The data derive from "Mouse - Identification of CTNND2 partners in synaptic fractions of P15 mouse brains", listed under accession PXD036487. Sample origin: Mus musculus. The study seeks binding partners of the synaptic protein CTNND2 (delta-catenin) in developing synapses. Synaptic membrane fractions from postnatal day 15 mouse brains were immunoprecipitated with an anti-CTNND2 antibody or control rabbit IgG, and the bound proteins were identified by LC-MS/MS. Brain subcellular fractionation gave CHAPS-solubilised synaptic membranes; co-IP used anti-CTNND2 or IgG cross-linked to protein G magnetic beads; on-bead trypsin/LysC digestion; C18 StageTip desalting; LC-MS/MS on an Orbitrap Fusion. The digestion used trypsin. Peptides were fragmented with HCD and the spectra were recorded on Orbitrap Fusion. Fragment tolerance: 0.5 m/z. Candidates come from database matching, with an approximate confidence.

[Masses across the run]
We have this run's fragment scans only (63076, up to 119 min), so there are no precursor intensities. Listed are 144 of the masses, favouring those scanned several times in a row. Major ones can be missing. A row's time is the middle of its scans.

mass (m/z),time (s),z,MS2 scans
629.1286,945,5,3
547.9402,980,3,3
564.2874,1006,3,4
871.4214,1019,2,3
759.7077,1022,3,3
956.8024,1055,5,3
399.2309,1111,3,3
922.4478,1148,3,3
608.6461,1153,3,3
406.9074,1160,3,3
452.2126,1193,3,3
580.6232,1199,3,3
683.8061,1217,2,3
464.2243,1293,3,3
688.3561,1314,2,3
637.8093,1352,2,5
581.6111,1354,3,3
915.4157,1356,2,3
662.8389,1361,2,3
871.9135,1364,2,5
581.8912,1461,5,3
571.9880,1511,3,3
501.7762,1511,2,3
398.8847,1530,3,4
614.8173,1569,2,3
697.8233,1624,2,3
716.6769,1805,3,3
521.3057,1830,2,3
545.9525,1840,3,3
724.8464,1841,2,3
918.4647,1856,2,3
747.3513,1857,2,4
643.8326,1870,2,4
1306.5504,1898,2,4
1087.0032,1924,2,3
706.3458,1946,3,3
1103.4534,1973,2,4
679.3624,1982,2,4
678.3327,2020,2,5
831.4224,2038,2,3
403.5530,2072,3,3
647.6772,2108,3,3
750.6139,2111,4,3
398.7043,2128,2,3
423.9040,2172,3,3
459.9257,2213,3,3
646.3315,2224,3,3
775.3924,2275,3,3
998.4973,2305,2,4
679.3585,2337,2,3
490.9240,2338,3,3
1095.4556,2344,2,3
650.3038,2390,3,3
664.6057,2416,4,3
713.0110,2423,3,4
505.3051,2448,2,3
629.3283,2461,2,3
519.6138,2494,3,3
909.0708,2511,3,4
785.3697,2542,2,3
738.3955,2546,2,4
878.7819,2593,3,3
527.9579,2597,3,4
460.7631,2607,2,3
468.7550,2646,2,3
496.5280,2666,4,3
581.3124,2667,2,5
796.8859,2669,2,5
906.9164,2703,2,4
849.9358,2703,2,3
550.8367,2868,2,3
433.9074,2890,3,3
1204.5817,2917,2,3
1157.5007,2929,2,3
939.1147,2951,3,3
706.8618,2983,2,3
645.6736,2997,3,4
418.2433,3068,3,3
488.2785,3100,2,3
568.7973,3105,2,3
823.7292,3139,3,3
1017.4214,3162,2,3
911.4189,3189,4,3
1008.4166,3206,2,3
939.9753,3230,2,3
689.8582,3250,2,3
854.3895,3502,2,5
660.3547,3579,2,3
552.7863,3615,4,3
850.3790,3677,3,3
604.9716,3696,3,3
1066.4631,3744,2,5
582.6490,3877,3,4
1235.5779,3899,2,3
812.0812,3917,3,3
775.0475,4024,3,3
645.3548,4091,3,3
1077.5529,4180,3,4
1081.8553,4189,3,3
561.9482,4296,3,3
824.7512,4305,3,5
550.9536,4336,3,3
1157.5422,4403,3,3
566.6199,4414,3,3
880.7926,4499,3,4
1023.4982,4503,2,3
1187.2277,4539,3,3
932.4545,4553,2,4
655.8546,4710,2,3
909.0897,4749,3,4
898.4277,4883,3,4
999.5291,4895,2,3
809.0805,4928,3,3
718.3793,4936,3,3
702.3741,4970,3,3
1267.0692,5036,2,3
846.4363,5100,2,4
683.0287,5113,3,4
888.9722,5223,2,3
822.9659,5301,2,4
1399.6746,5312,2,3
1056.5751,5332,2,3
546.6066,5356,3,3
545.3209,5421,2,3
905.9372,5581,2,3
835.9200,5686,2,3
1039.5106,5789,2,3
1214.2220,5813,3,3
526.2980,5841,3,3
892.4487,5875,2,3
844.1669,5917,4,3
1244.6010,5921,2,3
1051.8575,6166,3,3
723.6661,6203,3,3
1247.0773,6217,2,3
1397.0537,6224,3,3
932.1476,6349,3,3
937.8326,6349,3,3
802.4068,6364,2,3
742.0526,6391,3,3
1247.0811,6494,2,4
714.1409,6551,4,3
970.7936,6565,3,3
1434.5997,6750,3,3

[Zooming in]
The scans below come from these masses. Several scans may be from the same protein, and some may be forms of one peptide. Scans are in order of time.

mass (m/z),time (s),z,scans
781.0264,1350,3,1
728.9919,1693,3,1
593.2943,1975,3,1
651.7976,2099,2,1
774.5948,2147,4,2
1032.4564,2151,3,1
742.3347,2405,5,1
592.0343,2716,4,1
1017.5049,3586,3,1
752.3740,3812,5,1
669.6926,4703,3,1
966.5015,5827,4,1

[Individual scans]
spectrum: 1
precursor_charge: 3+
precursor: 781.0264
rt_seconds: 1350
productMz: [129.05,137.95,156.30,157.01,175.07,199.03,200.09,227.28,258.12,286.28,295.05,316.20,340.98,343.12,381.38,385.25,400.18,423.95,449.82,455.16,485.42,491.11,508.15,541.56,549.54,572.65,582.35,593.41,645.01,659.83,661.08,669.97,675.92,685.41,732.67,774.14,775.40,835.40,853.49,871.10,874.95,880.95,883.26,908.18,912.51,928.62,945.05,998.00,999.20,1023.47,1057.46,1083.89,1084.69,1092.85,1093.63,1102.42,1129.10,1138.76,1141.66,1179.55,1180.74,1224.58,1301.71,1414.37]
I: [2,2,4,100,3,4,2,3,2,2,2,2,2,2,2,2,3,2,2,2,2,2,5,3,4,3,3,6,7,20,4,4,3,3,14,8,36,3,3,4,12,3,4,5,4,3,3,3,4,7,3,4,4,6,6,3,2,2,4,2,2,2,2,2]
Rank 1: RASYDSVEDSSESENSPVARR - 0.99
Annotation: 157.01 (y1-H2O) | 775.40 (parent-H2O 3+) | 659.83 (y12 2+) | 874.95 (y16 2+) | 1023.47 (b9) | 593.41 (b5) | 1057.46 (y19 2+) | 685.41 (y6) | 928.62 (y8) | 175.07 (y1) | 129.05 (a1)

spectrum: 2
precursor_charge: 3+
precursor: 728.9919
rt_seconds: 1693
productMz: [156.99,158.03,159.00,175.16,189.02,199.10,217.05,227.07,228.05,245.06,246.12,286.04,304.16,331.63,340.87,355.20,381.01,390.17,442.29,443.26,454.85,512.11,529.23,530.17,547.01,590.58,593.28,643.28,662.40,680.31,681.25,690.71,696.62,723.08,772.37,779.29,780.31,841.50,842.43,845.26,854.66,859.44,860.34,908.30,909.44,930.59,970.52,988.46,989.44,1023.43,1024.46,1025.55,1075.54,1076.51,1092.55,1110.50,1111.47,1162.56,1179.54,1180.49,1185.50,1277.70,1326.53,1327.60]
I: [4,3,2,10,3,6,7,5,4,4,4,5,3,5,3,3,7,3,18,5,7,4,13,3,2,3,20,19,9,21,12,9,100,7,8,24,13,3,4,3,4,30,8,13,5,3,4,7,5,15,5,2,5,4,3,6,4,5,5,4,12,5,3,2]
Compared with scan 1, this peptide measures about 156.10 Da lighter. Recurring here: that scan's b5, b9 and y1. Shifted by that mass: that scan's y6 to 529.23 (y5 here), y8 to 772.37 (y7 here).
Rank 1: RASYDSVEDSSESENSPVAR - 0.99
Annotation: 859.44 (y8) | 779.29 (b7) | 680.31 (b6) | 593.28 (b5) | 643.28 (y6) | 442.29 (y4) | 1023.43 (b9) | 908.30 (b8) | 529.23 (y5) | 780.31 (b7 M+1) | 681.25 (b6 M+1) | 175.16 (y1) | 662.40 (b6-H2O) | 772.37 (y7) | 860.34 (y8 M+1) | 454.85 (b8 2+) | 988.46 (y9) | 1110.50 (b10) | 989.44 (y9 M+1) | 1075.54 (y10) | 909.44 (b8 M+1) | 1277.70 (y12) | 1162.56 (y11) | 1024.46 (b9 M+1) | 443.26 (y4 M+1) | 842.43 (y8-NH3) | 1111.47 (b10 M+1) | 1076.51 (y10 M+1) | 530.17 (y5 M+1) | 841.50 (y8-H2O) | 1326.53 (b12) | 390.17 (b7 2+) | 1327.60 (b12 M+1)

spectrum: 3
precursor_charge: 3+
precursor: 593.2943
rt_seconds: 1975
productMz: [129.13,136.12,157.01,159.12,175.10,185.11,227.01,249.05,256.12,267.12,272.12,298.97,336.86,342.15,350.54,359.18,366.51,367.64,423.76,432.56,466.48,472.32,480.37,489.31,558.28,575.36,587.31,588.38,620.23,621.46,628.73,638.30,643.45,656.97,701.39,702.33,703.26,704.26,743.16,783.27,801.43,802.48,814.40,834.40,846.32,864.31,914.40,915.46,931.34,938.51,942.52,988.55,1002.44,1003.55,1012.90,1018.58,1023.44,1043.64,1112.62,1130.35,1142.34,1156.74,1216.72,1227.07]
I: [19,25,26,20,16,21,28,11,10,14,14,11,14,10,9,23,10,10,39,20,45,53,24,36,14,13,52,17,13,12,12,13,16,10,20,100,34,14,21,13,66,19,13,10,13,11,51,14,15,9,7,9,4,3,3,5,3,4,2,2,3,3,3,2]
Rank 1: EHKENPELVDDLSPR - 0.99
Annotation: 702.33 (y6) | 801.43 (y7) | 472.32 (y4) | 587.31 (y5) | 914.40 (y8) | 423.76 (b7-H2O 2+) | 489.31 (b8 2+) | 703.26 (y6 M+1) | 157.01 (y1-H2O) | 480.37 (b8-H2O 2+) | 359.18 (y3) | 701.39 (b12-H2O 2+) | 432.56 (b7 2+) | 588.38 (y5 M+1) | 175.10 (y1) | 915.46 (y8 M+1) | 272.12 (y2) | 267.12 (b2) | 638.30 (b5) | 620.23 (b5-H2O) | 846.32 (b7-H2O) | 249.05 (b2-H2O) | 864.31 (b7) | 342.15 (y3-NH3) | 1043.64 (y9)

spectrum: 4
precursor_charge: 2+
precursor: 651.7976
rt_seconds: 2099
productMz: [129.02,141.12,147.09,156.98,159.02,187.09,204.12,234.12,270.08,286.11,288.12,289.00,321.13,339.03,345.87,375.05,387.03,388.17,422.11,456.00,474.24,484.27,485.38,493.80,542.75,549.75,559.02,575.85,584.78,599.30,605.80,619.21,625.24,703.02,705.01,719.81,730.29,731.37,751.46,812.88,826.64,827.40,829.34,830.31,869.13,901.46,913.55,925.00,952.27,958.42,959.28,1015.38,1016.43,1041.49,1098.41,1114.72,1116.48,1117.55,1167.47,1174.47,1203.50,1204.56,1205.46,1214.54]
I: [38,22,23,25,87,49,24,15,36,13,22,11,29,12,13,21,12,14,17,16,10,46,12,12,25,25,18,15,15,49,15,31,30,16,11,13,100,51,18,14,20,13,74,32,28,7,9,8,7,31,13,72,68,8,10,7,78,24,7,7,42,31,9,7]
Rank 1: VSTGEVMDYSSK - 0.99
Annotation: 730.29 (y6) | 159.02 (a2) | 1116.48 (y10) | 829.34 (y7) | 1015.38 (y9) | 731.37 (y6 M+1) | 187.09 (b2) | 599.30 (y5) | 484.27 (y4) | 1203.50 (y11) | 129.02 (y1-H2O) | 270.08 (b3-H2O) | 830.31 (y7 M+1) | 958.42 (y8) | 1204.56 (y11 M+1) | 321.13 (y3) | 1117.55 (y10 M+1) | 147.09 (y1) | 288.12 (b3) | 559.02 (y10 2+) | 234.12 (y2) | 959.28 (y8 M+1) | 485.38 (y4 M+1) | 474.24 (b5)

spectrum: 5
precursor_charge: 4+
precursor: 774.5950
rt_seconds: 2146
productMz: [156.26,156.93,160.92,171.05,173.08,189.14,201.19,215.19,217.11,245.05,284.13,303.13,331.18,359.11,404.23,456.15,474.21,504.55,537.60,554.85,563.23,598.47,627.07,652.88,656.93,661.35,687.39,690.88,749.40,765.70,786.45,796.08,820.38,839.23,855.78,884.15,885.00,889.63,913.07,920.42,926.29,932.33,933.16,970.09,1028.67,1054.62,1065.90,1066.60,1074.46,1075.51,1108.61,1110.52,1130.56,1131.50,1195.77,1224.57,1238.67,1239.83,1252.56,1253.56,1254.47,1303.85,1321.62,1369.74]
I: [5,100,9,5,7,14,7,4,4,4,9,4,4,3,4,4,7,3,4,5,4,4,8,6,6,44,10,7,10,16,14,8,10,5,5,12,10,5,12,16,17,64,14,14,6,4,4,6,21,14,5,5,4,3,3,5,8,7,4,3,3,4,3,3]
Rank 1: TSIGSSSSEEYKQEDSQGSGEDEDFIRK - 0.99
Annotation: 932.33 (y25 3+) | 661.35 (y5-NH3) | 926.29 (y25-H2O 3+) | 920.42 (y16 2+) | 970.09 (y26 3+) | 189.14 (b2) | 884.15 (y23 3+) | 913.07 (y24 3+) | 820.38 (y21-H2O 3+ or y21-NH3 3+) | 284.13 (b3-H2O) | 160.92 (a2) | 627.07 (y11 2+) | 690.88 (y12 2+) | 1108.61 (y9) | 171.05 (b2-H2O) | 554.85 (y9 2+) | 1110.52 (b11-H2O) | 1065.90 (y18 2+) | 598.47 (y10 2+) | 404.23 (y6 2+) | 303.13 (y2) | 563.23 (y4) | 1252.56 (y11) | 1130.56 (y19 2+) | 359.11 (b4) | 1253.56 (y11 M+1)

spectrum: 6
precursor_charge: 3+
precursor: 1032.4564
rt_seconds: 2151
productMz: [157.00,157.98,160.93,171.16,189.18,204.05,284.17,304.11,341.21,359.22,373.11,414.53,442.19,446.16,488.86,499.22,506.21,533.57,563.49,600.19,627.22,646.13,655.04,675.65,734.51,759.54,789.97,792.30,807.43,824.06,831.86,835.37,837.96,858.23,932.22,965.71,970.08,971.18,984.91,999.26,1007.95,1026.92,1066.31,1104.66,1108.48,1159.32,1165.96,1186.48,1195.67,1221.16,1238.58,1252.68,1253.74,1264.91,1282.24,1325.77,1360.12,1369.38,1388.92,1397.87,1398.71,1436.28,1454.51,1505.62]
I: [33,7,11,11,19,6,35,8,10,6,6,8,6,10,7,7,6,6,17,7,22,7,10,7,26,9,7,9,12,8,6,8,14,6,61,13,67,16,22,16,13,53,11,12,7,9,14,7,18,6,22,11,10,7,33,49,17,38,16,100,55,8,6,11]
Same neutral mass as scan 5, in a different charge state and at about the same time. Shared peaks include scan 5's b4, y4, y9, y11, y11 2+, y18 2+, y25 3+ and y26 3+.
Rank 1: TSIGSSSSEEYKQEDSQGSGEDEDFIRK - 0.99
Annotation: 1397.87 (y25 2+) | 970.08 (y26 3+) | 932.22 (y25 3+) | 1026.92 (parent-H2O 3+) | 1325.77 (y23 2+) | 1369.38 (y24 2+) | 284.17 (b3-H2O) | 1282.24 (y22 2+) | 734.51 (y13 2+) | 627.22 (y11 2+) | 984.91 (y17 2+) | 1238.58 (y21 2+ or b12-H2O) | 189.18 (b2) | 1195.67 (y10) | 563.49 (y4) | 999.26 (y27 3+) | 965.71 (b10) | 807.43 (y6) | 1066.31 (y18 2+) | 1252.68 (y11) | 171.16 (b2-H2O) | 341.21 (b4-H2O) | 1253.74 (y11 M+1) | 446.16 (b5) | 792.30 (y14 2+) | 1108.48 (y9) | 1454.51 (y26 2+) | 359.22 (b4) | 533.57 (b6)

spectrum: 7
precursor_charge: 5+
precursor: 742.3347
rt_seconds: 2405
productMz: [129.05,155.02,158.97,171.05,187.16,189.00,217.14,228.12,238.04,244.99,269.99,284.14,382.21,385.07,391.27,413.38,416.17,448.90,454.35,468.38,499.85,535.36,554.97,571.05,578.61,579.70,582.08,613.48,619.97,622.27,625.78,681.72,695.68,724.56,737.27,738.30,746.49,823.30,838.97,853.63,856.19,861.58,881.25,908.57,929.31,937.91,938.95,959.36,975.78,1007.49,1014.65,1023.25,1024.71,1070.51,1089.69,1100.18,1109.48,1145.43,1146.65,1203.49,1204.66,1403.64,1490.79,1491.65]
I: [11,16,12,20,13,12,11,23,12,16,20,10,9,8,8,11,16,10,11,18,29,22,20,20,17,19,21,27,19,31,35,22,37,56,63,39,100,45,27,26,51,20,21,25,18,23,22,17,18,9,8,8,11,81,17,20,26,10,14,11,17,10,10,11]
Rank 1: SRGEGSSSLHASSFTPGTSPTSVSSLDEDSDSSPSHK - 0.99
Annotation: 746.49 (b15 2+) | 1070.51 (y10-H2O) | 823.30 (b17 2+) | 695.68 (b14 2+) | 625.78 (y18 3+) | 622.27 (b13 2+) | 499.85 (b10 2+) | 838.97 (y16 2+) | 1109.48 (b23 2+ or y22 2+) | 908.57 (b19-H2O 2+) | 937.91 (y18 2+) | 535.36 (b11 2+) | 861.58 (b9) | 468.38 (y4) | 959.36 (y9) | 129.05 (y1-H2O) | 1203.49 (y11) | 1491.65 (b15) | 284.14 (y2) | 1490.79 (y14) | 1403.64 (y13) | 1007.49 (b21-H2O 2+)

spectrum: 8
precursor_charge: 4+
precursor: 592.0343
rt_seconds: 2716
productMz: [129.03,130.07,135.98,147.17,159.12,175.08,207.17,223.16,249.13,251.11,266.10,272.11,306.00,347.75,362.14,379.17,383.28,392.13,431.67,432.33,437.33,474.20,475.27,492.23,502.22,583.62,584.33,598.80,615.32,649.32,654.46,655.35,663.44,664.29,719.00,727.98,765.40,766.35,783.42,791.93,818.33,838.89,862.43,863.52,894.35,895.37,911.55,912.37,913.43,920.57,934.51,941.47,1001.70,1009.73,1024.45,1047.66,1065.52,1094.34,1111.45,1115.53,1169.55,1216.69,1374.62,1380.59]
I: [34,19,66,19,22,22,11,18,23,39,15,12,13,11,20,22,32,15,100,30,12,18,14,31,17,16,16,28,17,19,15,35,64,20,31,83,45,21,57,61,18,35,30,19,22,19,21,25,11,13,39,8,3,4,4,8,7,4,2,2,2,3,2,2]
Rank 1: QHLLYQQEEERQAQFMMR - 0.99
Annotation: 727.98 (y11 2+ or b11 2+) | 135.98 (Imm-Y) | 663.44 (y10 2+) | 791.93 (y12 2+ or b12 2+) | 783.42 (b6 or y6) | 765.40 (b6-H2O or y6-H2O) | 655.35 (b5) | 492.23 (b4) | 719.00 (b11-H2O 2+ or y11-H2O 2+) | 598.80 (y9 2+) | 249.13 (b2-NH3) | 894.35 (y7-NH3 or b7-NH3) | 379.17 (b3) | 175.08 (y1) | 911.55 (b7 or y7) | 362.14 (b3-NH3) | 474.20 (b4-H2O) | 818.33 (b13-H2O 2+) | 584.33 (y4) | 654.46 (y10-H2O 2+) | 392.13 (y6 2+ or b6 2+) | 266.10 (b2) | 306.00 (y2) | 1169.55 (b9)

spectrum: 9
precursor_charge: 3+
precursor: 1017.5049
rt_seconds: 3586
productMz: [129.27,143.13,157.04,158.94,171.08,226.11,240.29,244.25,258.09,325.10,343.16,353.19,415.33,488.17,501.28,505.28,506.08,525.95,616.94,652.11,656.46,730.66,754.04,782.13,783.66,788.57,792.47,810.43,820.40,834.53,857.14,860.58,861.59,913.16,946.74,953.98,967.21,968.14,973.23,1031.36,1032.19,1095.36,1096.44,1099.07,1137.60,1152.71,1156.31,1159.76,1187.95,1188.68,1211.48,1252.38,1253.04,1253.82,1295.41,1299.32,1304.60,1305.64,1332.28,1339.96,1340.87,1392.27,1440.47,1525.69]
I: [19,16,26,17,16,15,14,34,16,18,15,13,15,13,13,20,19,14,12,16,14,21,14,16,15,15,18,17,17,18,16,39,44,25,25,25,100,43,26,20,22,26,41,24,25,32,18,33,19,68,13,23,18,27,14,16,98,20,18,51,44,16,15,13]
Rank 1: VASLACEGEQQPDTRPEDLPGATPQTLPK as its M+2 isotope - 0.50; else VASLACEGEQQPDTRPEDLPGATPQ(+0.98)TLPK as its M+1 isotope - 0.30
Annotation under the best match: 967.21 (y18 2+) | 1304.60 (y24 2+) | 1339.96 (y25 2+) | 860.58 (b9) | 244.25 (y2) | 1159.76 (y21 2+) | 1095.36 (y20 2+) | 730.66 (y20 3+) | 505.28 (y10 2+) | 1031.36 (y19 2+) | 1187.95 (y22 2+) | 1253.04 (y23 2+) | 792.47 (y22 3+) | 810.43 (y15 2+) | 171.08 (b2) | 143.13 (a2) | 258.09 (b3) | 226.11 (y2-H2O) | 353.19 (b4-H2O)

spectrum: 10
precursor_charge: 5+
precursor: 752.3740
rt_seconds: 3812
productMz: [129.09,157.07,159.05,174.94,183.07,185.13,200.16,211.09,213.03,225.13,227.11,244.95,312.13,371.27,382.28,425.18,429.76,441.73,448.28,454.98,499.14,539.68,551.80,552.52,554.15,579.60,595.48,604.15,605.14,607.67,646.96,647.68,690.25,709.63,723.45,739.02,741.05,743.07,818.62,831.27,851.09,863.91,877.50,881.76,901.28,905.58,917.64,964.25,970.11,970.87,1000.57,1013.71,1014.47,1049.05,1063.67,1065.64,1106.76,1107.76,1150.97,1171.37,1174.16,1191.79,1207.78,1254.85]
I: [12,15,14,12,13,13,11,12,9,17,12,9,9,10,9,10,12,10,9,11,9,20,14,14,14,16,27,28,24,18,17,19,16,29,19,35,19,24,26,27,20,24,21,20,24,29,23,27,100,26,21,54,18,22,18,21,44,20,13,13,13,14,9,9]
Rank 1: ERPKTPPSNLSPIEDASPTEELRQAAEMEELHR - 0.90
Annotation: 970.11 (y16 2+) | 1013.71 (y17 2+) | 1106.76 (y19 2+) | 709.63 (b13 2+ or b6) | 1049.05 (y18 2+) | 1000.57 (b19-H2O 2+) | 157.07 (y1-H2O or y2 2+) | 554.15 (y4) | 1171.37 (y20 2+) | 174.94 (y1) | 425.18 (y3) | 1207.78 (b11) | 312.13 (y2)

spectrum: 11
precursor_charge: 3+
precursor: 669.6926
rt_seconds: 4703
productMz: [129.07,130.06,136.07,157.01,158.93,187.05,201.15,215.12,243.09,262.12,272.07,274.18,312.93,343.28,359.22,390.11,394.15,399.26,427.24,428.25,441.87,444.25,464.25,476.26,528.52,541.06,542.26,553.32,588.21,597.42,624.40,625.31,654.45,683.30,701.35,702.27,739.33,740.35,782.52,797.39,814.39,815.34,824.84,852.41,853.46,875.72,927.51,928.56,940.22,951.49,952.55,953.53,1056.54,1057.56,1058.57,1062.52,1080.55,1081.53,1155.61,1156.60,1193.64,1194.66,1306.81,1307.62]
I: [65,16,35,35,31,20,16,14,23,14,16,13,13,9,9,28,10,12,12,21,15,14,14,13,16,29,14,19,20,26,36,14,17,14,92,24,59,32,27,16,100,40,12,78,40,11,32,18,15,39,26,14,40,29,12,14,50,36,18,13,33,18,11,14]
Rank 1: KETGDGIILEVLDAYKDK - 0.99
Annotation: 814.39 (b8) | 701.35 (b7) | 852.41 (y7) | 129.07 (y1-H2O) | 739.33 (y6) | 1080.55 (y9) | 1056.54 (b10) | 853.46 (y7 M+1) | 815.34 (b8 M+1) | 951.49 (y8) | 624.40 (y5) | 1081.53 (y9 M+1) | 136.07 (Imm-Y) | 1193.64 (y10) | 927.51 (b9) | 740.35 (y6 M+1) | 541.06 (y9 2+) | 1057.56 (b10 M+1) | 390.11 (y3) | 597.42 (y10 2+) | 952.55 (y8 M+1) | 702.27 (b7 M+1) | 588.21 (b6) | 553.32 (y4) | 1155.61 (b11) | 928.56 (b9 M+1) | 1194.66 (y10 M+1) | 797.39 (b8-NH3) | 940.22 (y17 2+) | 464.25 (b9 2+) | 625.31 (y5 M+1) | 683.30 (b7-H2O or b13-H2O 2+) | 262.12 (y2) | 1062.52 (y9-H2O) | 476.26 (y8 2+) | 312.93 (y5 2+) | 1156.60 (b11 M+1) | 824.84 (y15 2+) | 875.72 (y16 2+) | 1306.81 (y11) | 359.22 (b3)

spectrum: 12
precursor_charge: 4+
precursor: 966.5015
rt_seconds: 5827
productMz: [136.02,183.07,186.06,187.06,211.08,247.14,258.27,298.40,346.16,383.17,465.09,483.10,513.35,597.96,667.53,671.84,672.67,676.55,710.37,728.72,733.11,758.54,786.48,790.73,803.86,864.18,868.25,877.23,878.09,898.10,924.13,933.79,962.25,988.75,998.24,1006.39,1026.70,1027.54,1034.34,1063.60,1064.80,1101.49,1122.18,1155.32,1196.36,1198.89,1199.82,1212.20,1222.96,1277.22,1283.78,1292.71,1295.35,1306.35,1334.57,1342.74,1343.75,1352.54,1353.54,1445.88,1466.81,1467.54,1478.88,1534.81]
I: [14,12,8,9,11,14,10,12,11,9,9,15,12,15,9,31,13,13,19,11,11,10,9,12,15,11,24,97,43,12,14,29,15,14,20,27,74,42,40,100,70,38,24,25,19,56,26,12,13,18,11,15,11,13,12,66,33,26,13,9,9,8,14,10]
Rank 1: SPQGLSDTGYSSDGISGSLGEIPSLIPSDEKDLLKGLK as its M+2 isotope - 0.90
Annotation: 877.23 (y16 2+) | 1026.70 (y19 2+) | 1342.74 (y12) | 1198.89 (y23 2+) | 1343.75 (y12 M+1) | 671.84 (y12 2+ or y6) | 933.79 (y17 2+ or b20 2+) | 1006.39 (b10) | 1352.54 (b14) | 1155.32 (y22 2+) | 998.24 (y18 2+ or b21 2+) | 483.10 (b5) | 136.02 (Imm-Y) | 1353.54 (b14 M+1) | 1334.57 (b14-H2O) | 728.72 (y13 2+) | 1283.78 (y25 2+) | 1295.35 (b13) | 786.48 (y7 or b8)

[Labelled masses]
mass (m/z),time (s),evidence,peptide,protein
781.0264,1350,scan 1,RASYDSVEDSSESENSPVARR,Pclo
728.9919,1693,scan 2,RASYDSVEDSSESENSPVAR,Pclo
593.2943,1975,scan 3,EHKENPELVDDLSPR,Pclo
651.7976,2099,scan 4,VSTGEVMDYSSK,Pclo
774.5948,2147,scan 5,TSIGSSSSEEYKQEDSQGSGEDEDFIRK,Pclo
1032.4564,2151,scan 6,TSIGSSSSEEYKQEDSQGSGEDEDFIRK,Pclo
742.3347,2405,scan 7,SRGEGSSSLHASSFTPGTSPTSVSSLDEDSDSSPSHK,Pclo
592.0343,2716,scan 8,QHLLYQQEEERQAQFMMR,Pclo
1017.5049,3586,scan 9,VASLACEGEQQPDTRPEDLPGATPQTLPK as its M+2 isotope (uncertain),Pclo
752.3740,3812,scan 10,ERPKTPPSNLSPIEDASPTEELRQAAEMEELHR,Pclo
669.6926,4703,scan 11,KETGDGIILEVLDAYKDK,Pclo
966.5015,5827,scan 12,SPQGLSDTGYSSDGISGSLGEIPSLIPSDEKDLLKGLK as its M+2 isotope,Pclo

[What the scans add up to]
- Scans 1, 2, 3, 4, 5, 6, 7, 8, 9, 10, 11 and 12: 11 peptides of Protein piccolo (Pclo, Q9QYX7). These scans cover residues 1217-1245, 1292-1329, 1427-1462, 1466-1493, 1647-1683, 1756-1788, 2239-2256, 2959-2970 and 3194-3211 of its 5068 residues.